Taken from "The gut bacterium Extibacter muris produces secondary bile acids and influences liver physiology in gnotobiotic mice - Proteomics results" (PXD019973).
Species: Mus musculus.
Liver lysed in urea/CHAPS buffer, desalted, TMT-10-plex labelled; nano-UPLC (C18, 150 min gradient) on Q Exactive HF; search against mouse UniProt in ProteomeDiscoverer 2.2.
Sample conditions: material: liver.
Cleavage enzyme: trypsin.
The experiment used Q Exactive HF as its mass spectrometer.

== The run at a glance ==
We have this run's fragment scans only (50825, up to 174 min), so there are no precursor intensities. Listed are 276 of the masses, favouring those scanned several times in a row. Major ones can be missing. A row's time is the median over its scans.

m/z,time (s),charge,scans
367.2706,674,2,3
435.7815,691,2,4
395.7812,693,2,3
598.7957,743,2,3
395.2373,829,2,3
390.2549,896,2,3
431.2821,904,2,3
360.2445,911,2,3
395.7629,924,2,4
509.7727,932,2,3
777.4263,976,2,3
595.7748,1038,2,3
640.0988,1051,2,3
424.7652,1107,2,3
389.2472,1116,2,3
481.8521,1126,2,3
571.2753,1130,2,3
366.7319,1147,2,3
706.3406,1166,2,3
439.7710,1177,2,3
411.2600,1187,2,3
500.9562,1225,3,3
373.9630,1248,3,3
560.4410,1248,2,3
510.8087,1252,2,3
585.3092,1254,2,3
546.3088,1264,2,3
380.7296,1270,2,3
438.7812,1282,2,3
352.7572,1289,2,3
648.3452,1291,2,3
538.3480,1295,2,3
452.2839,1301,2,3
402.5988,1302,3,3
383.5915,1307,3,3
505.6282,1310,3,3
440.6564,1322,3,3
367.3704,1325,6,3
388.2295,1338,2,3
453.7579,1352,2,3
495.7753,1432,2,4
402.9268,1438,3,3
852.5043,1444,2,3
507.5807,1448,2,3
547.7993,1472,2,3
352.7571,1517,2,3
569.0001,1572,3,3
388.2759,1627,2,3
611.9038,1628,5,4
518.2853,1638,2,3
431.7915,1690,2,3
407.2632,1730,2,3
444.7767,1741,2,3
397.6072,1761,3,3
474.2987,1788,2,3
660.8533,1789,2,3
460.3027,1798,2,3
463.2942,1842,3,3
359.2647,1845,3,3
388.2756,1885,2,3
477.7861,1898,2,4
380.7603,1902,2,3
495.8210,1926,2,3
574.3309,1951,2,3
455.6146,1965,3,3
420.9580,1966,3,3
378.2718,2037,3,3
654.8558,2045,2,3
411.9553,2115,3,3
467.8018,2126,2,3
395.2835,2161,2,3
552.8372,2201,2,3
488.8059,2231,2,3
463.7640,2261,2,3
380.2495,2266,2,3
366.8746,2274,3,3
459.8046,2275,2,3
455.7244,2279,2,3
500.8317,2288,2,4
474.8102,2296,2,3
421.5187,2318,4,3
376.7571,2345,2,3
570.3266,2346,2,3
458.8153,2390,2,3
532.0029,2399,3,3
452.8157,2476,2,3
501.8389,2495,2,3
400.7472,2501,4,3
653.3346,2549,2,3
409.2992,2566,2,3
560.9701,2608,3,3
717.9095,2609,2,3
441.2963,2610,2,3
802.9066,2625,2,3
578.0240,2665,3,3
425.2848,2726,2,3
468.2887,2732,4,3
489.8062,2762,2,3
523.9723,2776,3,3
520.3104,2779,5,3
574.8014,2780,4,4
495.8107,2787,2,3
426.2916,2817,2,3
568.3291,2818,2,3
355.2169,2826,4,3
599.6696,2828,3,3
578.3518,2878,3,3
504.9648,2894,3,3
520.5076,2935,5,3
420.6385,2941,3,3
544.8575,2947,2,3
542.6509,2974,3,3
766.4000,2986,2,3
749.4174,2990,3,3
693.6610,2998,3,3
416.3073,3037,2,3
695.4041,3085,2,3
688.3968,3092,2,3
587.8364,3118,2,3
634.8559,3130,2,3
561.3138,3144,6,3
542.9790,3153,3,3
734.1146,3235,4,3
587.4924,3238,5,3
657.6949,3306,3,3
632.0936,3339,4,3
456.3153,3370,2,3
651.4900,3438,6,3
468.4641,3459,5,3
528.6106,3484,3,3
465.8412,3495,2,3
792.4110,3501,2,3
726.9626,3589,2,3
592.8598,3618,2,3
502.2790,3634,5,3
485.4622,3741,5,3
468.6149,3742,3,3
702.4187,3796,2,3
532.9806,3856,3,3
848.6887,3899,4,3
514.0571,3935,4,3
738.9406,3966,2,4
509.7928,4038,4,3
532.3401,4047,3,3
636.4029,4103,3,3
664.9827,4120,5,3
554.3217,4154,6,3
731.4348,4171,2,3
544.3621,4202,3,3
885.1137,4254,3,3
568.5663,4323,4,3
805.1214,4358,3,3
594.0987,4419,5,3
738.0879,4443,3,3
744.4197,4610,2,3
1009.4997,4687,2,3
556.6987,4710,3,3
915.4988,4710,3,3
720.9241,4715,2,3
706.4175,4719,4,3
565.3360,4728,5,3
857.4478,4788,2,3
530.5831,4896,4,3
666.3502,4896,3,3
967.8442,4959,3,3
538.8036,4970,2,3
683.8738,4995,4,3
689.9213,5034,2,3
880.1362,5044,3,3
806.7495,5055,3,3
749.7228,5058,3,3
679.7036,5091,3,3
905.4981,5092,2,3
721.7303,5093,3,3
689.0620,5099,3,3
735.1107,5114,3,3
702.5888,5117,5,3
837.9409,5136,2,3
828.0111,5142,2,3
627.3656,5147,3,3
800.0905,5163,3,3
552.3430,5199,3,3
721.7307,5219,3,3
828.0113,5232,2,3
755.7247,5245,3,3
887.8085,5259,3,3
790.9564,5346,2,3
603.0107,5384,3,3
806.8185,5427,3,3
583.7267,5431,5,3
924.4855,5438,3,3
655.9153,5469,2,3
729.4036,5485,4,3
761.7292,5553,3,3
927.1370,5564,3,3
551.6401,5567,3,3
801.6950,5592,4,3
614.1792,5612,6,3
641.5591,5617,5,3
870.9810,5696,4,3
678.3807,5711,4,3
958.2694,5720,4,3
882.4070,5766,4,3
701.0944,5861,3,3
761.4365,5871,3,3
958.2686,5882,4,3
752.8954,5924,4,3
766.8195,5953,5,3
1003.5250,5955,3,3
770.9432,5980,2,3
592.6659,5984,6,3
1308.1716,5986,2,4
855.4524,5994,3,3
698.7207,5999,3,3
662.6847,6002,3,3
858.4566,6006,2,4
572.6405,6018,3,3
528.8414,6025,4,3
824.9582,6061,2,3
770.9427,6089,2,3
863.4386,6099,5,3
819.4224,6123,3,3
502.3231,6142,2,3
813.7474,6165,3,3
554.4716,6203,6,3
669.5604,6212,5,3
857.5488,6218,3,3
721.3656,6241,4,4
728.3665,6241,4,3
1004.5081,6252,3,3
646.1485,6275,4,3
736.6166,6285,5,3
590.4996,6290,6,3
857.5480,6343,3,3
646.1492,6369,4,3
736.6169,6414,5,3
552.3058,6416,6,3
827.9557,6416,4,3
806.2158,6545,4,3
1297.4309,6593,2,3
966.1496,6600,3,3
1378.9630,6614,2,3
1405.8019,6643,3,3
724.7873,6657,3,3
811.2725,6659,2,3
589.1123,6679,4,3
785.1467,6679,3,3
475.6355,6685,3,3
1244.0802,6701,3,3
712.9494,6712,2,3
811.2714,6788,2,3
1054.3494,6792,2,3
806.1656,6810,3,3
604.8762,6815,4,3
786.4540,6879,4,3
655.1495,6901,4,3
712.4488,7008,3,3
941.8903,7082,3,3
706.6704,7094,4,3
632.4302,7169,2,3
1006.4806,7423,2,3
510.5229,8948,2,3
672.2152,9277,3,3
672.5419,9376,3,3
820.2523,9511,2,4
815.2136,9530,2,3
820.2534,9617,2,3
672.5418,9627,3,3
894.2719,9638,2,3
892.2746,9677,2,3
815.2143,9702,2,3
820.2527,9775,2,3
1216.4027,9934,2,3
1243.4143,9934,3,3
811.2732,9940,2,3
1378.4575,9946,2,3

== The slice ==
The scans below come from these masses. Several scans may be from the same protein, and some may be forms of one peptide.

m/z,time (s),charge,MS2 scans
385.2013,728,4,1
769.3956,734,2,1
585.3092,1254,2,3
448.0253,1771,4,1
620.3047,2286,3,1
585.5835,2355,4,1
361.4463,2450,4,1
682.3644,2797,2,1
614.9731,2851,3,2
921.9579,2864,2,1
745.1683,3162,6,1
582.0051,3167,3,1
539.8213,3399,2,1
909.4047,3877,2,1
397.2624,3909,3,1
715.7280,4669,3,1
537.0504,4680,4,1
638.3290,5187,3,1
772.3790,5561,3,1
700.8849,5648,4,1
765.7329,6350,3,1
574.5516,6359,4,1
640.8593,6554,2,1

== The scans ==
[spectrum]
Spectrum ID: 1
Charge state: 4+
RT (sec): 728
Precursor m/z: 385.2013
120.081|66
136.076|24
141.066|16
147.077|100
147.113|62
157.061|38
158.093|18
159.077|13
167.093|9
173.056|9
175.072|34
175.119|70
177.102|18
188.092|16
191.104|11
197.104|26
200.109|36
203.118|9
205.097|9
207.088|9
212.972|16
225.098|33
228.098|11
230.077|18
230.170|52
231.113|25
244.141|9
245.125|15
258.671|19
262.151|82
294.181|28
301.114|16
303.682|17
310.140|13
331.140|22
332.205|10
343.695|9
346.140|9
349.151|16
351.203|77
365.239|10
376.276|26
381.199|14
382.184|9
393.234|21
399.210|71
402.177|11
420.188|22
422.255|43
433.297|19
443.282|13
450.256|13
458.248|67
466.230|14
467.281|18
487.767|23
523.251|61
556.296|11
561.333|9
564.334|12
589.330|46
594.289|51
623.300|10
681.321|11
Sequences that fit:
1) [+229.1629]-YGRPPDSHHSR (0.99)
From: Serine/arginine-rich splicing factor 2 (Srsf2, Q62093)
Interpreted peaks: 262.15 [y2], 399.21 [y3], 175.12 [y1], 458.25 [b6++], 230.17 [whole tag], 589.33 [b3-NH3], 422.26 [a2], 200.11 [y3++], 136.08 [Imm-Y], 393.23 [b1], 158.09 [y1-NH3], 303.68 [b3++], 245.13 [y2-NH3], 381.20 [y3-H2O], 310.14 [int PPD], 450.26 [b2], 191.10 [y3-H2O++], 623.30 [y5], 365.24 [a1], 382.18 [y3-NH3], 343.70 [b4-NH3++], 244.14 [y2-H2O]

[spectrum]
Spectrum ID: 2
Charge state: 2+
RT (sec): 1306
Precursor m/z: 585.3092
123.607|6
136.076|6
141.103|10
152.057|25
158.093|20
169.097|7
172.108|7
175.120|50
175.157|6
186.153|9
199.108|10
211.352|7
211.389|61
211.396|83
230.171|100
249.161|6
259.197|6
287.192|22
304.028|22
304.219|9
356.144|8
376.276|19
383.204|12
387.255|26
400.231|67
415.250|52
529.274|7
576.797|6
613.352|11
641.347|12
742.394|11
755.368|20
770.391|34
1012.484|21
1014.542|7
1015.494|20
Sequences that fit:
1) [+229.1629]-GQPEEPAGR (0.99)
From: Zinc finger CCCH domain-containing protein 11A (Zc3h11a, Q6NZF1)
Interpreted peaks: 230.17 [whole tag], 400.23 [y4], 415.25 [b2], 175.12 [y1], 770.39 [b5], 387.26 [a2], 287.19 [b1], 755.37 [y7], 158.09 [y1-NH3], 641.35 [b4], 383.20 [y4-NH3], 613.35 [a4], 742.39 [a5], 141.10 [int PA-CO], 356.14 [int PEE], 169.10 [int PA], 529.27 [y5], 576.80 [parent-NH3++], 259.20 [a1]

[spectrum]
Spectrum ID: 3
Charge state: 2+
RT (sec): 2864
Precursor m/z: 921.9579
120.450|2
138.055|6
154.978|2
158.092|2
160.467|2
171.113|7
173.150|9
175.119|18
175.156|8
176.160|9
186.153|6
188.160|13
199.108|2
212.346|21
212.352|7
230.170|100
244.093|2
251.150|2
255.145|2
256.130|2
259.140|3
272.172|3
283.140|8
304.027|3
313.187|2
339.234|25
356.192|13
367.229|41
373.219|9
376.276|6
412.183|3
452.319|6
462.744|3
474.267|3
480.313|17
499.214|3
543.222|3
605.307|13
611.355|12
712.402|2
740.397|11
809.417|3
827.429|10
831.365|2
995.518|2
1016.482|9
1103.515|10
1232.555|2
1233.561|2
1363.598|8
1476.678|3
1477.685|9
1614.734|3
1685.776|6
Sequences that fit:
1) [+229.1629]-HLMESPANEMTPTR (0.99)
From: Cytosol aminopeptidase (Lap3, Q9CPY7)
Interpreted peaks: 230.17 [whole tag], 367.23 [b1], 339.23 [a1], 175.12 [y1], 480.31 [b2], 605.31 [y5], 356.19 [y3-NH3], 611.36 [b3], 740.40 [b4], 827.43 [b5], 1103.52 [y10], 373.22 [y3], 1016.48 [y9], 283.14 [int PAN], 1363.60 [y12], 171.11 [int TP-CO], 452.32 [a2], 259.14 [y2-NH3], 474.27 [y4], 543.22 [int PANEM], 412.18 [int PANE], 1476.68 [y13], 809.42 [b5-H2O], 1233.56 [y11 13C], 831.37 [y7-NH3], 158.09 [y1-NH3], 995.52 [b7], 199.11 [int TP], 1232.56 [y11], 244.09 [int NE], 712.40 [a4], 256.13 [int SPA]

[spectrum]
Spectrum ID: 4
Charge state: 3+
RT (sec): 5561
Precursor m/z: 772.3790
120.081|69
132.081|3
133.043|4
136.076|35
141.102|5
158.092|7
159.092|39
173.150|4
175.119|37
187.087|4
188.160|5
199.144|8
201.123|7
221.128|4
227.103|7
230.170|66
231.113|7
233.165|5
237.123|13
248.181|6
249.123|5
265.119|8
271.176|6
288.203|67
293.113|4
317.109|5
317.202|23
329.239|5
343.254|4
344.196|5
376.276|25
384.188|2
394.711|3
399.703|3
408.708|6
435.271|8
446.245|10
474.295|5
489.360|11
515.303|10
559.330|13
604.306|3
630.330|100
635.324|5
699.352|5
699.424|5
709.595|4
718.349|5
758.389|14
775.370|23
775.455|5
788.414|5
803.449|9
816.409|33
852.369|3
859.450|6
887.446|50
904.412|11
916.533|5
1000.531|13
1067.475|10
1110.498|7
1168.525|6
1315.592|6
Sequences that fit:
1) [+229.1629]-SPTDWALFTYEGNSNDIR (0.99)
From: Drebrin-like protein (Dbnl, Q62418)
Interpreted peaks: 630.33 [b4], 120.08 [Imm-F], 288.20 [y2], 230.17 [whole tag], 887.45 [b6], 159.09 [Imm-W], 175.12 [y1], 136.08 [Imm-Y], 816.41 [b5], 317.20 [b1], 775.37 [y7], 1000.53 [b7], 237.12 [int TY-CO], 904.41 [y8], 515.30 [b3], 1067.48 [y9], 265.12 [int TY], 231.11 [int FT-H2O], 158.09 [y1-NH3], 1315.59 [y11], 271.18 [y2-NH3], 1168.53 [y10], 859.45 [a6], 317.11 [int SND], 249.12 [int FT], 788.41 [a5], 718.35 [y6], 221.13 [int FT-CO], 293.11 [int YE], 604.31 [y5]

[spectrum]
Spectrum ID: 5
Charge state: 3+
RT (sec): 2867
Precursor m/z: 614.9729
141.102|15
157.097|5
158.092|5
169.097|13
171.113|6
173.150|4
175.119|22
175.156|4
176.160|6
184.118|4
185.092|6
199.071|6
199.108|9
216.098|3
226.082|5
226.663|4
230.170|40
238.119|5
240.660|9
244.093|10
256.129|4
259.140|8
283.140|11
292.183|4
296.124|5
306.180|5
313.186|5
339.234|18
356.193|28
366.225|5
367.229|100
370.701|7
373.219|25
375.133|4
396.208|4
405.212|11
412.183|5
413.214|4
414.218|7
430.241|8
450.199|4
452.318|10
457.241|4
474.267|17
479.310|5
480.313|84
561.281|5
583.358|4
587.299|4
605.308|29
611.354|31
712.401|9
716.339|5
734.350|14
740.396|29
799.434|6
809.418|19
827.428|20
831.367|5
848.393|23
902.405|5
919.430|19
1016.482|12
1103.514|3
The same neutral mass as scan 3, in a different charge state and at about the same time. The peaks in common include that scan's b4, b5, y1, y3, y4, y5, y9 and y10.
Sequences that fit:
1) [+229.1629]-HLMESPANEMTPTR (0.99)
From: Cytosol aminopeptidase (Lap3, Q9CPY7)
Interpreted peaks: 367.23 [b1], 480.31 [b2], 230.17 [whole tag], 611.35 [b3], 740.40 [b4], 605.31 [y5], 356.19 [y3-NH3], 373.22 [y3], 848.39 [y7], 175.12 [y1], 827.43 [b5], 919.43 [y8], 809.42 [b5-H2O], 339.23 [a1], 474.27 [y4], 141.10 [int PA-CO], 734.35 [y6], 169.10 [int PA], 1016.48 [y9], 405.21 [b5-H2O++], 283.14 [int PAN], 452.32 [a2], 244.09 [int NE], 199.11 [int TP], 712.40 [a4], 240.66 [b2++], 259.14 [y2-NH3], 414.22 [b5++], 370.70 [b4++], 171.11 [int TP-CO], 185.09 [int SP], 799.43 [a5], 306.18 [b3++], 831.37 [y7-NH3], 157.10 [int SP-CO], 902.41 [y8-NH3], 238.12 [int SPA-H2O], 412.18 [int PANE], 226.08 [int NE-H2O], 716.34 [y6-H2O], 158.09 [y1-NH3], 457.24 [y4-NH3], 256.13 [int SPA], 184.12 [b1++], 583.36 [a3], 587.30 [y5-H2O], 375.13 [int NEM], 1103.51 [y10], 216.10 [int NE-CO]

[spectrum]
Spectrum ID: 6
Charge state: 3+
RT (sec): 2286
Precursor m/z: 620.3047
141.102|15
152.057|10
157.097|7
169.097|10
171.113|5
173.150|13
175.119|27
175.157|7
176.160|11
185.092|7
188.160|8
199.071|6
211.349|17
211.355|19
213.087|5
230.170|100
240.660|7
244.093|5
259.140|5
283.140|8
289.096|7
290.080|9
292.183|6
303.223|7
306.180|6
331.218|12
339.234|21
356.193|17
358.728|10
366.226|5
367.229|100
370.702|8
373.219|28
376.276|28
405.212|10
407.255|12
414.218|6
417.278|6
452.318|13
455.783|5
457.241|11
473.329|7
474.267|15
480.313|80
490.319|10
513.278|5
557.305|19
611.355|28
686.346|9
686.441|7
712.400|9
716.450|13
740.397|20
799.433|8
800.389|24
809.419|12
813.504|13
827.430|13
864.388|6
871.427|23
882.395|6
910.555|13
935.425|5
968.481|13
Relative to scan 3, the neutral mass is about 15.99 Da heavier. Shared peaks include scan 3's b1, b2, b3, b4, b5, y1, y3 and y4.
Sequences that fit:
1) [+229.1629]-HLMESPANEM[+15.9949]TPTR (0.99)
From: Cytosol aminopeptidase (Lap3, Q9CPY7)
Interpreted peaks: 367.23 [b1], 230.17 [whole tag], 480.31 [b2], 373.22 [y3], 611.36 [b3], 175.12 [y1], 800.39 [y7-CH4SO], 871.43 [y8-CH4SO], 339.23 [a1], 740.40 [b4], 557.31 [y5-CH4SO], 356.19 [y3-NH3], 474.27 [y4], 141.10 [int PA-CO], 827.43 [b5], 968.48 [y9-CH4SO], 452.32 [a2], 809.42 [b5-H2O], 457.24 [y4-NH3], 405.21 [b5-H2O++], 169.10 [int PA], 686.35 [y6-CH4SO], 712.40 [a4], 283.14 [int PAN], 799.43 [a5], 370.70 [b4++], 157.10 [int SP-CO], 240.66 [b2++], 185.09 [int SP], 864.39 [y7], 306.18 [b3++], 414.22 [b5++], 935.43 [y8], 244.09 [int NE], 259.14 [y2-NH3]

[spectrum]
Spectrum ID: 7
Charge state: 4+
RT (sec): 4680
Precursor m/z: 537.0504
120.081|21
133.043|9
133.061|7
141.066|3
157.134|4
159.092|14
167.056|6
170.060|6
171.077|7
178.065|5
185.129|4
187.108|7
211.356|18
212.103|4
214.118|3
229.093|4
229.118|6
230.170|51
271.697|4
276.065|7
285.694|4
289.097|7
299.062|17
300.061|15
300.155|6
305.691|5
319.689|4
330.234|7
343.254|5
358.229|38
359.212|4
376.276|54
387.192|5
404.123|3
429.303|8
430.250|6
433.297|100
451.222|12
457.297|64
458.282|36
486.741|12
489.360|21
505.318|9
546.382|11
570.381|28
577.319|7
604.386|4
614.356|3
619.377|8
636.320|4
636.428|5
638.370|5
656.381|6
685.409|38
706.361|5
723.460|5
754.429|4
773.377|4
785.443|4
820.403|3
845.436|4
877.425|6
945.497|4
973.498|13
Sequences that fit:
1) [+229.1629]-QVIDC[+57.0215]QLADVNNLGK[+229.1629] (0.99)
From: Cytosol aminopeptidase (Lap3, Q9CPY7)
Interpreted peaks: 433.30 [y2], 457.30 [b2], 376.28 [y1], 230.17 [whole tag], 685.41 [b4], 358.23 [b1], 570.38 [b3], 973.50 [b6], 546.38 [y3], 133.04 [Imm-C(cam)], 429.30 [a2], 330.23 [a1], 289.10 [int C[+57.0215]Q], 276.07 [int DC[+57.0215]], 229.12 [int ID], 300.16 [int LAD], 229.09 [int NN], 157.13 [int LA-CO], 185.13 [int LA], 945.50 [a6], 845.44 [b5], 214.12 [int VN], 404.12 [int DC[+57.0215]Q]

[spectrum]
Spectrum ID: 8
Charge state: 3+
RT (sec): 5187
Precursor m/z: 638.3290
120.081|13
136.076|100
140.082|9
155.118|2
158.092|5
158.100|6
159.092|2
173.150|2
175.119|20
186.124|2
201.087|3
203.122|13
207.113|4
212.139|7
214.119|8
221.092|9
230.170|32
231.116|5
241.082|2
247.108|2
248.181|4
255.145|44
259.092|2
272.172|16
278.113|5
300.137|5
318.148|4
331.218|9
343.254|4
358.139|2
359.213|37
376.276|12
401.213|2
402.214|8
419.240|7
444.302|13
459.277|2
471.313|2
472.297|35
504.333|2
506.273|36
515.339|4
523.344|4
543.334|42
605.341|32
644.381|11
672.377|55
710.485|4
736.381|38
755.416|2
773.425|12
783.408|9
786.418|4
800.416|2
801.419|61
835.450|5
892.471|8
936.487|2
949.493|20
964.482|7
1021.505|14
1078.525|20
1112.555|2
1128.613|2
Sequences that fit:
1) [+229.1629]-EIAEEYGGVMVSFPR (0.99)
From: Vigilin (Hdlbp, Q8VDJ3)
Interpreted peaks: 136.08 [Imm-Y], 801.42 [b5], 672.38 [b4], 255.15 [y2-NH3], 543.33 [b3], 736.38 [y6], 359.21 [b1], 506.27 [y4], 472.30 [b2], 230.17 [whole tag], 605.34 [y5], 175.12 [y1], 949.49 [y9], 1078.53 [b8], 272.17 [y2], 1021.51 [b7], 444.30 [a2], 120.08 [Imm-F], 203.12 [int VM-CO], 773.43 [a5], 644.38 [a4], 331.22 [a1], 783.41 [b5-H2O], 221.09 [int YG], 402.21 [y3-NH3], 214.12 [int GGV], 892.47 [y8], 419.24 [y3], 964.48 [b6], 158.09 [y1-NH3], 300.14 [int MVS-H2O], 278.11 [int YGG], 231.12 [int VM], 835.45 [y7], 515.34 [a3], 318.15 [int MVS], 201.09 [int AE], 241.08 [int EE-H2O], 1112.56 [y10], 259.09 [int EE], 936.49 [a6]

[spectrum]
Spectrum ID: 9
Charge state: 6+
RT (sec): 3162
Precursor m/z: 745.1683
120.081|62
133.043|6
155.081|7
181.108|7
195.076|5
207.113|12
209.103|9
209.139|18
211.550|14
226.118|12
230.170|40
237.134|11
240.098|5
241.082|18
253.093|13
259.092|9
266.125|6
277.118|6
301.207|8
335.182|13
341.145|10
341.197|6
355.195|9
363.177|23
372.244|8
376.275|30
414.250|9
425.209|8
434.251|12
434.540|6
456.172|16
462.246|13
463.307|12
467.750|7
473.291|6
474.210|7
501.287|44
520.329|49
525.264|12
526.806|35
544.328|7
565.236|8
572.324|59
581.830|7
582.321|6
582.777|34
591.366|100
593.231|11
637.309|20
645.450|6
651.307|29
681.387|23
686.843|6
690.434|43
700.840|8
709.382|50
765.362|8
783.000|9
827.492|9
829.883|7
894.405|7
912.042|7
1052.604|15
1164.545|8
Sequences that fit:
1) [+229.1629]-AAEAHPQDDHVEEEC[+57.0215]FHDC[+57.0215]SASFEEEQPGAHVAGSK[+229.1629] (0.99)
From: Tetratricopeptide repeat protein 1 (Ttc1, Q91Z38)
Interpreted peaks: 591.37 [y4], 120.08 [Imm-F], 572.32 [b4], 709.38 [b5], 520.33 [y3], 501.29 [b3], 690.43 [y5], 230.17 [whole tag], 526.81 [y9++], 582.78 [b9++], 376.28 [y1], 651.31 [b10++], 363.18 [int HPQ], 681.39 [a5], 209.14 [int HV-CO], 241.08 [int EE-H2O], 456.17 [int PQDD], 1052.60 [y9], 462.25 [int PGAHV], 253.09 [int DH], 463.31 [y2], 525.26 [b8++], 226.12 [int PQ], 237.13 [int HV], 593.23 [int PQDDH], 341.15 [int PQD], 414.25 [y6++], 827.49 [y6], 355.20 [b5++], 259.09 [int EE], 783.00 [b18+++], 209.10 [int AH], 700.84 [b11++], 301.21 [b1], 372.24 [b2], 765.36 [b12++], 1164.55 [b9], 155.08 [int PG], 544.33 [a4], 581.83 [y10-H2O++], 894.41 [b14++], 829.88 [b13++], 181.11 [int AH-CO], 467.75 [b7++], 266.13 [int GAH], 277.12 [int FE], 582.32 [y10-NH3++], 473.29 [a3], 133.04 [Imm-C(cam)], 434.54 [b10+++]

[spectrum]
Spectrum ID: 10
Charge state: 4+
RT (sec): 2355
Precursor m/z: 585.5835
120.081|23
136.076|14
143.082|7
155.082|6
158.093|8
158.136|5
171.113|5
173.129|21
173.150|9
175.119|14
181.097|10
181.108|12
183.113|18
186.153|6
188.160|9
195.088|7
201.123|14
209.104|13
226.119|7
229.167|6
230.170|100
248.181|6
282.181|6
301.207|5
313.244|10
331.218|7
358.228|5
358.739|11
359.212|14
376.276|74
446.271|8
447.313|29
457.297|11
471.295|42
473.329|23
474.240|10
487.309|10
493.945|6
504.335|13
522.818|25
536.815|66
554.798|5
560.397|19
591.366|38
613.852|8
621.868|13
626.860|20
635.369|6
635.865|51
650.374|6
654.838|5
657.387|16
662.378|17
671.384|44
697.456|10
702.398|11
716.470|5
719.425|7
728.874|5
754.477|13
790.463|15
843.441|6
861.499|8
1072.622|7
Sequences that fit:
1) [+229.1629]-EK[+229.1629]PQMPTAHAAQSQK[+229.1629] (0.99)
From: Ubiquitin-associated protein 2 (Ubap2, Q91VX2)
Interpreted peaks: 230.17 [whole tag], 376.28 [y1], 536.82 [b5++], 635.87 [b7++], 671.38 [b8++], 471.30 [b4++], 591.37 [y3], 626.86 [b7-H2O++], 662.38 [b8-H2O++], 790.46 [y5], 359.21 [b1], 504.34 [y2], 209.10 [int AH], 181.11 [int AH-CO], 702.40 [y4-NH3], 358.74 [b2++], 487.31 [y2-NH3], 861.50 [y6], 226.12 [int PQ], 331.22 [a1], 1072.62 [b5], 719.43 [y4], 143.08 [int AA], 716.47 [b2]

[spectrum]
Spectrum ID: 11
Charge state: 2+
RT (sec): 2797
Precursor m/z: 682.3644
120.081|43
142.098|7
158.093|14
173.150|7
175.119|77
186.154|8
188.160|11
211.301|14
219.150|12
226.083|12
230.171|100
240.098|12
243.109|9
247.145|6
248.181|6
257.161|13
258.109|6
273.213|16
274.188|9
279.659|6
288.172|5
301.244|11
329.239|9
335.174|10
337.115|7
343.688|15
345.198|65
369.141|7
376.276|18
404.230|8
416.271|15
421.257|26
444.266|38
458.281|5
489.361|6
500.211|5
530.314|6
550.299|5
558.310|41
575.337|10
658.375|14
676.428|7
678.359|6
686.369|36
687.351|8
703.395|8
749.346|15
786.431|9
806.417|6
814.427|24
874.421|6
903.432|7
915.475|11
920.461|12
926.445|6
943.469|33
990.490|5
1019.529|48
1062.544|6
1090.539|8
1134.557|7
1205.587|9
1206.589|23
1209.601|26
Sequences that fit:
1) [+229.1629]-DVNQQEFVR (0.99)
From: Small ribosomal subunit protein eS19 (Rps19, Q9CZX8)
Interpreted peaks: 230.17 [whole tag], 175.12 [y1], 345.20 [b1], 1019.53 [y8], 120.08 [Imm-F], 558.31 [b3], 444.27 [b2], 686.37 [b4], 943.47 [b6], 421.26 [y3], 814.43 [b5], 416.27 [a2], 658.38 [a4], 158.09 [y1-NH3], 257.16 [y2-NH3], 219.15 [int FV-CO], 240.10 [int QE-H2O], 920.46 [y7], 915.48 [a6], 243.11 [int NQ], 786.43 [a5], 274.19 [y2], 1090.54 [b7], 404.23 [y3-NH3], 903.43 [y7-NH3], 1062.54 [a7], 678.36 [y5], 926.45 [b6-NH3], 258.11 [int QE], 806.42 [y6], 247.15 [int FV], 530.31 [a3], 500.21 [int NQQE], 550.30 [y4]

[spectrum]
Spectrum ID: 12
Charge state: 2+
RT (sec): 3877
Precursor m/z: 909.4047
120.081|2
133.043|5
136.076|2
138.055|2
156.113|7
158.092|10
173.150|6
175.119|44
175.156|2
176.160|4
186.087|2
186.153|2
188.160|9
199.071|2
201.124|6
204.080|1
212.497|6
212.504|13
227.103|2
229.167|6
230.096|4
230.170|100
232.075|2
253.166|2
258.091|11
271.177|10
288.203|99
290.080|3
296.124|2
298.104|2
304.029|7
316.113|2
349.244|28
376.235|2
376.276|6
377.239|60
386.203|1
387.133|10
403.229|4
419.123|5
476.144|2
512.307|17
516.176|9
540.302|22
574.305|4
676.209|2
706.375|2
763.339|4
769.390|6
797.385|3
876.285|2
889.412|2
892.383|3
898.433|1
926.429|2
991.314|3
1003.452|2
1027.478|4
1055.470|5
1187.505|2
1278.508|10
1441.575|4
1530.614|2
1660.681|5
Sequences that fit:
1) [+229.1629]-FYPC[+57.0215]EEC[+57.0215]AEDIR (0.99)
From: FAD-linked sulfhydryl oxidase ALR (Gfer, P56213)
Interpreted peaks: 230.17 [whole tag], 288.20 [y2], 377.24 [b1], 175.12 [y1], 349.24 [a1], 540.30 [b2], 512.31 [a2], 258.09 [int PC[+57.0215]], 1278.51 [y10], 158.09 [y1-NH3], 271.18 [y2-NH3], 387.13 [int PC[+57.0215]E], 516.18 [int PC[+57.0215]EE], 769.39 [a4], 133.04 [Imm-C(cam)], 1055.47 [b6], 419.12 [int C[+57.0215]EE], 763.34 [y6], 230.10 [int PC[+57.0215]-CO], 403.23 [y3], 1027.48 [a6], 1441.58 [y11], 797.39 [b4], 290.08 [int C[+57.0215]E], 892.38 [y7], 232.08 [int C[+57.0215]A], 316.11 [int AED], 476.14 [int C[+57.0215]AED], 136.08 [Imm-Y], 298.10 [int AED-H2O], 926.43 [b5], 120.08 [Imm-F], 676.21 [int PC[+57.0215]EEC[+57.0215]], 1530.61 [b10], 386.20 [y3-NH3], 204.08 [int C[+57.0215]A-CO], 898.43 [a5]

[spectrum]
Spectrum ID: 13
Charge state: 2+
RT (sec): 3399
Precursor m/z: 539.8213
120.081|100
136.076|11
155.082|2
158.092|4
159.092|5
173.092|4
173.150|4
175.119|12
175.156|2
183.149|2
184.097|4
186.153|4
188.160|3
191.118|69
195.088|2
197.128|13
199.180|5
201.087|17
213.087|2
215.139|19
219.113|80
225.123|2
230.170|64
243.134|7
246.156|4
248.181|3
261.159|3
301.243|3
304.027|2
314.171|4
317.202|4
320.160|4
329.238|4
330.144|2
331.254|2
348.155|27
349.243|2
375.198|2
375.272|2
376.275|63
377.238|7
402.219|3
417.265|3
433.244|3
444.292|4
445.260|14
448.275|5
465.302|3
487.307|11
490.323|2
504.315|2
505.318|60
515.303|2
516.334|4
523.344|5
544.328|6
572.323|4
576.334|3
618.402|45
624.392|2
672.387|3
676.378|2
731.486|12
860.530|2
Sequences that fit:
1) FAEIIEK[+229.1629] (0.98)
From: Cytosol aminopeptidase (Lap3, Q9CPY7)
Interpreted peaks: 120.08 [Imm-F], 219.11 [b2], 191.12 [a2], 230.17 [whole tag], 376.28 [y1], 505.32 [y2], 618.40 [y3], 348.16 [b3], 215.14 [int EI-CO], 201.09 [int AE], 731.49 [y4], 487.31 [y2-H2O], 243.13 [int EI], 320.16 [a3], 173.09 [int AE-CO], 314.17 [int AEI], 225.12 [int EI-H2O], 860.53 [y5], 330.14 [b3-H2O]

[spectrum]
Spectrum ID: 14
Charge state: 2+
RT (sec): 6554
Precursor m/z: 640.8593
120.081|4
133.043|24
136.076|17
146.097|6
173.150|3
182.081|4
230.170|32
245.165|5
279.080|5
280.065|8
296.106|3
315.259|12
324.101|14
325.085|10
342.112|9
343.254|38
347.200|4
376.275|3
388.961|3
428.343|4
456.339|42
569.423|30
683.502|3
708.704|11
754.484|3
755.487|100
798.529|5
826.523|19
Sequences that fit:
1) [+229.1629]-LILADALC[+57.0215]Y (0.99)
From: Cytosol aminopeptidase (Lap3, Q9CPY7)
Interpreted peaks: 755.49 [b5], 456.34 [b2], 343.25 [b1], 230.17 [whole tag], 569.42 [b3], 133.04 [Imm-C(cam)], 826.52 [b6], 136.08 [Imm-Y], 324.10 [y2-H2O], 315.26 [a1], 342.11 [y2], 798.53 [a6], 428.34 [a2], 182.08 [y1]

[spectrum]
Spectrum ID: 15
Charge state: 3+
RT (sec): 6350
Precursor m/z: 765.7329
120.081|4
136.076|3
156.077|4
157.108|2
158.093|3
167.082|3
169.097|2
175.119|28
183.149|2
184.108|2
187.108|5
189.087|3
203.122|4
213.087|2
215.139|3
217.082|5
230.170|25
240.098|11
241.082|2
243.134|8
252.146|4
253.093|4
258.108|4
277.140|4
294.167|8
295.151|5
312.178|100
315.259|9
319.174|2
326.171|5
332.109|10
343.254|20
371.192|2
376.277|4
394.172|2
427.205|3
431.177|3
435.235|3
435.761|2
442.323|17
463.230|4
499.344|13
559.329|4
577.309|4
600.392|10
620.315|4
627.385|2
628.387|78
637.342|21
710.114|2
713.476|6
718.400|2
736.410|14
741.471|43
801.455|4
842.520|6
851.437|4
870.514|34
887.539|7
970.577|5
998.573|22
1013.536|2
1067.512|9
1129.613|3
Sequences that fit:
1) [+229.1629]-IVGELEQMVSEDVPLDHR (0.99)
From: Vigilin (Hdlbp, Q8VDJ3)
Interpreted peaks: 312.18 [y2], 628.39 [b4], 741.47 [b5], 870.51 [b6], 175.12 [y1], 230.17 [whole tag], 998.57 [b7], 637.34 [y5], 343.25 [b1], 442.32 [b2], 736.41 [y6], 499.34 [b3], 240.10 [int EQ-H2O], 600.39 [a4], 332.11 [int SED], 315.26 [a1], 1067.51 [y9], 294.17 [y2-H2O], 243.13 [int EL], 713.48 [a5], 842.52 [a6], 217.08 [int SE], 326.17 [int PLD], 970.58 [a7], 295.15 [y2-NH3], 187.11 [int VS], 851.44 [y7], 253.09 [int DH], 620.32 [y5-NH3], 463.23 [int PLDH], 258.11 [int EQ], 189.09 [int SE-CO], 158.09 [y1-NH3], 1129.61 [b8], 215.14 [int EL-CO], 431.18 [int VSED], 427.21 [y3], 157.11 [y1-H2O], 718.40 [y6-H2O], 319.17 [y5++], 169.10 [int VS-H2O], 371.19 [int LEQ]

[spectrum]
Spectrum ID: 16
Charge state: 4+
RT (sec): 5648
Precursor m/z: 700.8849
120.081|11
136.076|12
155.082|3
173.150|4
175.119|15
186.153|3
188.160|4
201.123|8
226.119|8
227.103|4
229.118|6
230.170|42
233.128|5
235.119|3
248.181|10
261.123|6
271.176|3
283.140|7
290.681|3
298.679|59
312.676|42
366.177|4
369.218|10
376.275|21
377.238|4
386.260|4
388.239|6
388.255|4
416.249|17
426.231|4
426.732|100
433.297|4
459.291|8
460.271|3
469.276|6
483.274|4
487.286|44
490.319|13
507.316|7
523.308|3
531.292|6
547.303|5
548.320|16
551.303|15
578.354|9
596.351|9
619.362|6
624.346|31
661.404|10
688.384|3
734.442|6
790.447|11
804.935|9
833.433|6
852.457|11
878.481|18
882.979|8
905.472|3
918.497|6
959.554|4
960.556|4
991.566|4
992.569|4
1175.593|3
Sequences that fit:
1) [+229.1629]-WAHLDIAGVMTNK[+229.1629]DEIPYLR (0.99)
From: Cytosol aminopeptidase (Lap3, Q9CPY7)
Interpreted peaks: 426.73 [b5++], 487.29 [b2], 230.17 [whole tag], 312.68 [b3++], 624.35 [b3], 416.25 [b1], 548.32 [y4], 175.12 [y1], 136.08 [Imm-Y], 790.45 [y6], 852.46 [b5], 661.40 [y5], 369.22 [b4++], 596.35 [a3], 804.94 [y11++], 459.29 [a2], 201.12 [int LD-CO], 882.98 [y13++], 918.50 [y14++], 531.29 [y4-NH3], 261.12 [int PY], 469.28 [b2-H2O], 229.12 [int LD], 547.30 [b8++], 233.13 [int PY-CO], 388.26 [a1], 366.18 [int HLD], 483.27 [b6++], 271.18 [y2-NH3], 905.47 [y7], 688.38 [int TNK[+229.1629]D]

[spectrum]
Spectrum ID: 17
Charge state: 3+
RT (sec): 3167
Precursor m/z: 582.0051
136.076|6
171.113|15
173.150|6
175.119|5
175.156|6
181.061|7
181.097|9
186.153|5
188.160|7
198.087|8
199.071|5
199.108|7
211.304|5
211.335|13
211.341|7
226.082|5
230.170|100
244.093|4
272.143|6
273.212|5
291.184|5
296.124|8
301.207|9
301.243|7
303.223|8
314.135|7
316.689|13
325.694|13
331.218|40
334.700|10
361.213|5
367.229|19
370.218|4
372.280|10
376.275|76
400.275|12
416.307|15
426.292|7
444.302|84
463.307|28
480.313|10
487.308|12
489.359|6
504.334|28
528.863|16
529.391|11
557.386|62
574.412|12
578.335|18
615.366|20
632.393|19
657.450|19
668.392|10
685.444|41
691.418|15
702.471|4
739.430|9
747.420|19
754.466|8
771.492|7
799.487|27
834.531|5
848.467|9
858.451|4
Sequences that fit:
1) [+229.1629]-HLTSAQSVLDSK[+229.1629] (0.98)
From: 3-beta-hydroxysteroid-Delta(8),Delta(7)-isomerase (Ebp, P70245)
Interpreted peaks: 230.17 [whole tag], 376.28 [y1], 463.31 [y2], 367.23 [b1], 578.34 [y3], 691.42 [y4], 325.69 [b4-H2O++], 668.39 [b4], 334.70 [b4++], 480.31 [b2], 739.43 [b5], 361.21 [b5-H2O++], 291.18 [b3++], 370.22 [b5++]
Further peaks fit a co-eluting peptide: [+229.1629]-TIIQNPTDQQK[+229.1629] (3+, m/z 582.01): 444.30 [b2], 504.33 [y2], 557.39 [b3], 632.39 [y3], 685.44 [b4], 747.42 [y4], 799.49 [b5], 848.47 [y5]

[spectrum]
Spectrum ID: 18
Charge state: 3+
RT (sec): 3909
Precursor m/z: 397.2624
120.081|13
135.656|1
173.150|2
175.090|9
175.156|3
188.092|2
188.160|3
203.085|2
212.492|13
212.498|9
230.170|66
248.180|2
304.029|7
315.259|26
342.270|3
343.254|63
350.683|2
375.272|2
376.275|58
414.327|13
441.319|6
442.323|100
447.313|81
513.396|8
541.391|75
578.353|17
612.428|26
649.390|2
Sequences that fit:
1) [+229.1629]-IVVAMAK[+229.1629] (0.99)
From: Enoyl-CoA hydratase, mitochondrial (Echs1, Q8BH95)
Interpreted peaks: 442.32 [b2], 447.31 [y2], 541.39 [b3], 230.17 [whole tag], 343.25 [b1], 376.28 [y1], 315.26 [a1], 612.43 [b4], 578.35 [y3], 414.33 [a2], 175.09 [int AM-CO], 513.40 [a3], 649.39 [y4], 203.09 [int AM]

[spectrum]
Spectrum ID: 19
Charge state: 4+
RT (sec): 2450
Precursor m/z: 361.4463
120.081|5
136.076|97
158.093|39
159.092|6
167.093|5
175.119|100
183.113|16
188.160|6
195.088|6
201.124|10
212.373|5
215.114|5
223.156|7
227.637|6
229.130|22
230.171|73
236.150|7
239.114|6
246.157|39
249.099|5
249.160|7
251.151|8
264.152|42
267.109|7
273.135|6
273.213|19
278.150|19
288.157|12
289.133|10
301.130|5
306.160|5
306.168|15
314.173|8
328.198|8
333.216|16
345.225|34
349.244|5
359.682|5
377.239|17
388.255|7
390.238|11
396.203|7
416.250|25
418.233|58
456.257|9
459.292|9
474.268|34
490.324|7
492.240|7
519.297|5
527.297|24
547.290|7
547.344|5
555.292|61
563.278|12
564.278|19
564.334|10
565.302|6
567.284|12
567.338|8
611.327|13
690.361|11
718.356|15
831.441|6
Sequences that fit: unknown

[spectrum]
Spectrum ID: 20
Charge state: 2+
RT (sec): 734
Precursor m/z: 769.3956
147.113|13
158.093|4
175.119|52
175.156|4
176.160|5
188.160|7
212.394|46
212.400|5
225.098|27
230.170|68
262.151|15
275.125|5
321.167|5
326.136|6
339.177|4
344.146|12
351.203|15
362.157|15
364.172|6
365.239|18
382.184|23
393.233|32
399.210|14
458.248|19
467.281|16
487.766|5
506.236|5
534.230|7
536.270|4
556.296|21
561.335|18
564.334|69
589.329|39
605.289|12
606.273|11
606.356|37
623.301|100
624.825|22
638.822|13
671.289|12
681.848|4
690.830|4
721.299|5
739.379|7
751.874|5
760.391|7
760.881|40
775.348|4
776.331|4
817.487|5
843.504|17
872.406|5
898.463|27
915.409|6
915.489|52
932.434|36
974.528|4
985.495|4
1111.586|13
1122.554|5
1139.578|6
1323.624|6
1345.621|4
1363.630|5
Same neutral mass as scan 1, in a different charge state and at about the same time. Shared peaks include scan 1's b1, b6++, y1, y2, y3 and y5.
Sequences that fit:
1) [+229.1629]-YGRPPDSHHSR (0.99)
From: Serine/arginine-rich splicing factor 2 (Srsf2, Q62093)
Interpreted peaks: 623.30 [y5], 230.17 [whole tag], 915.49 [b6], 175.12 [y1], 760.88 [parent-NH3++], 589.33 [b3-NH3], 606.36 [b3], 932.43 [y8], 393.23 [b1], 898.46 [b6-NH3], 225.10 [int SH], 382.18 [y3-NH3], 458.25 [b6++], 365.24 [a1], 362.16 [int SHH], 262.15 [y2], 399.21 [y3], 638.82 [b9++], 1111.59 [a8], 671.29 [int PPDSHH], 605.29 [y5-H2O], 344.15 [int SHH-H2O], 606.27 [y5-NH3], 534.23 [int PPDSH], 760.39 [parent-H2O++], 1139.58 [b8], 915.41 [y8-NH3], 275.13 [int HH], 1122.55 [b8-NH3], 721.30 [y6-NH3], 985.50 [b7-NH3], 158.09 [y1-NH3], 536.27 [y4]

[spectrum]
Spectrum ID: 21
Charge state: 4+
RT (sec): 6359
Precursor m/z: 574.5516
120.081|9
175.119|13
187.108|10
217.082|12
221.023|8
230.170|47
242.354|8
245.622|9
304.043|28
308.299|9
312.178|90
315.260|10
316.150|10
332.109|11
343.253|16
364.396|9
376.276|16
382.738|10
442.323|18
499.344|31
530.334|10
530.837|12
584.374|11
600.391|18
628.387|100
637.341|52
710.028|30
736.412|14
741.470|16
Same neutral mass as scan 15, at another charge and at about the same time. The peaks in common include scan 15's b2, b3, b4, b5, y1, y2, y5 and y6.
Sequences that fit:
1) [+229.1629]-IVGELEQMVSEDVPLDHR (0.99)
From: Vigilin (Hdlbp, Q8VDJ3)
Interpreted peaks: 628.39 [b4], 312.18 [y2], 637.34 [y5], 230.17 [whole tag], 499.34 [b3], 600.39 [a4], 442.32 [b2], 741.47 [b5], 343.25 [b1], 736.41 [y6], 175.12 [y1], 217.08 [int SE], 332.11 [int SED], 316.15 [int VSE], 315.26 [a1], 187.11 [int VS]

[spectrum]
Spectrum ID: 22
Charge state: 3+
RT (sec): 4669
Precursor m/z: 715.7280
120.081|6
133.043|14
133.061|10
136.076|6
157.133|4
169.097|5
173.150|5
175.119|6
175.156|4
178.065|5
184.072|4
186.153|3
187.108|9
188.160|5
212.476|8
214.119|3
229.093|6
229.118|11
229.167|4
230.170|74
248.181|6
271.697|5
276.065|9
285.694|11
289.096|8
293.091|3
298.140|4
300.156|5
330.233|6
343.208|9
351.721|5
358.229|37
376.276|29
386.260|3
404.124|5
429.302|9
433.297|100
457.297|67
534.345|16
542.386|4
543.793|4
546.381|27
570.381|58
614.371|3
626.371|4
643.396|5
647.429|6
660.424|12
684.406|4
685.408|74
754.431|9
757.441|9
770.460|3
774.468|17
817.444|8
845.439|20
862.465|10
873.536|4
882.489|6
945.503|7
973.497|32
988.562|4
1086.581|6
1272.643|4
The same neutral mass as scan 7, in a different charge state and at about the same time. The peaks in common include that scan's b2, b3, b4, b5, b6, y1, y2 and y3.
Sequences that fit:
1) [+229.1629]-QVIDC[+57.0215]QLADVNNLGK[+229.1629] (0.99)
From: Cytosol aminopeptidase (Lap3, Q9CPY7)
Interpreted peaks: 433.30 [y2], 685.41 [b4], 230.17 [whole tag], 457.30 [b2], 570.38 [b3], 358.23 [b1], 973.50 [b6], 376.28 [y1], 546.38 [y3], 845.44 [b5], 774.47 [y5], 133.04 [Imm-C(cam)], 660.42 [y4], 229.12 [int ID], 276.07 [int DC[+57.0215]], 757.44 [y5-NH3], 429.30 [a2], 289.10 [int C[+57.0215]Q], 817.44 [a5], 945.50 [a6], 1086.58 [b7], 229.09 [int NN], 330.23 [a1], 404.12 [int DC[+57.0215]Q], 300.16 [int LAD], 643.40 [y4-NH3], 873.54 [y6], 1272.64 [b9], 542.39 [a3], 988.56 [y7], 214.12 [int VN]

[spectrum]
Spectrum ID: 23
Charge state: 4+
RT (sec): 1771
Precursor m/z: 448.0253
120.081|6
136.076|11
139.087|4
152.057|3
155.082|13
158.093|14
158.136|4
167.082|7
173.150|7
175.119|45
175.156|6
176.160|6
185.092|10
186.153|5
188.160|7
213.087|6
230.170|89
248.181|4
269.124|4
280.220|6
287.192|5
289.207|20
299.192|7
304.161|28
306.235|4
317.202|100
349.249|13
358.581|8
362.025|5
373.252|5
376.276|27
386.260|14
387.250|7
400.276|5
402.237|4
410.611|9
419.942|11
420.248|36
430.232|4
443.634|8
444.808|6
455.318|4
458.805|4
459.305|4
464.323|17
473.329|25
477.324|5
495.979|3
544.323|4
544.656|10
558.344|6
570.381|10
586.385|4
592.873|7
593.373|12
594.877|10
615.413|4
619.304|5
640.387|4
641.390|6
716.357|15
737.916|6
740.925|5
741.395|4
Sequences that fit:
1) [+229.1629]-K[+229.1629]K[+229.1629]EPSVEER (0.98)
From: Hepatoma-derived growth factor-related protein 2 (Hdgfl2, Q3UMU9)
Interpreted peaks: 230.17 [whole tag], 175.12 [y1], 304.16 [y2], 716.36 [y6], 158.09 [y1-NH3], 419.94 [b5+++], 358.58 [b3+++], 619.30 [y5], 495.98 [b7+++]

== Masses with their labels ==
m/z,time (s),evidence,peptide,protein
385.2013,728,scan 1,[+229.1629]-YGRPPDSHHSR,Srsf2
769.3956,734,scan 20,[+229.1629]-YGRPPDSHHSR,Srsf2
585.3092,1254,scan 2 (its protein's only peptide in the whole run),[+229.1629]-GQPEEPAGR,Zc3h11a (rests on one peptide)
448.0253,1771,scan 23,[+229.1629]-K[+229.1629]K[+229.1629]EPSVEER,Hdgfl2
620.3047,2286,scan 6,[+229.1629]-HLMESPANEM[+15.9949]TPTR,Lap3
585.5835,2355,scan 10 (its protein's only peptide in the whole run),[+229.1629]-EK[+229.1629]PQMPTAHAAQSQK[+229.1629],Ubap2 (rests on one peptide)
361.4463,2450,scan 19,not assigned,-
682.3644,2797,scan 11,[+229.1629]-DVNQQEFVR,Rps19
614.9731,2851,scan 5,[+229.1629]-HLMESPANEMTPTR,Lap3
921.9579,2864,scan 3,[+229.1629]-HLMESPANEMTPTR,Lap3
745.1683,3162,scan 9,[+229.1629]-AAEAHPQDDHVEEEC[+57.0215]FHDC[+57.0215]SASFEEEQPGAHVAGSK[+229.1629],Ttc1
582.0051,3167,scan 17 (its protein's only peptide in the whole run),[+229.1629]-HLTSAQSVLDSK[+229.1629],Ebp (rests on one peptide)
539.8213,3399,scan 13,FAEIIEK[+229.1629],Lap3
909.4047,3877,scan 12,[+229.1629]-FYPC[+57.0215]EEC[+57.0215]AEDIR,Gfer
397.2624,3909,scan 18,[+229.1629]-IVVAMAK[+229.1629],Echs1
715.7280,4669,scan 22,[+229.1629]-QVIDC[+57.0215]QLADVNNLGK[+229.1629],Lap3
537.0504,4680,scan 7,[+229.1629]-QVIDC[+57.0215]QLADVNNLGK[+229.1629],Lap3
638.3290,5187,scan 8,[+229.1629]-EIAEEYGGVMVSFPR,Hdlbp
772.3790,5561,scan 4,[+229.1629]-SPTDWALFTYEGNSNDIR,Dbnl
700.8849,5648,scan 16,[+229.1629]-WAHLDIAGVMTNK[+229.1629]DEIPYLR,Lap3
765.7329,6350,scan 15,[+229.1629]-IVGELEQMVSEDVPLDHR,Hdlbp
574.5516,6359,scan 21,[+229.1629]-IVGELEQMVSEDVPLDHR,Hdlbp
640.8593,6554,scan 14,[+229.1629]-LILADALC[+57.0215]Y,Lap3

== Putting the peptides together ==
- Scans 3, 5, 6, 7, 13, 14, 16 and 22: 5 peptides of Cytosol aminopeptidase (Lap3, Q9CPY7). These scans cover residues 201-221, 369-377, 441-455 and 477-496 of its 519 residues.
- Scans 8, 15 and 21: 2 peptides of Vigilin (Hdlbp, Q8VDJ3). These scans cover residues 825-839 and 1120-1137 of its 1268 residues.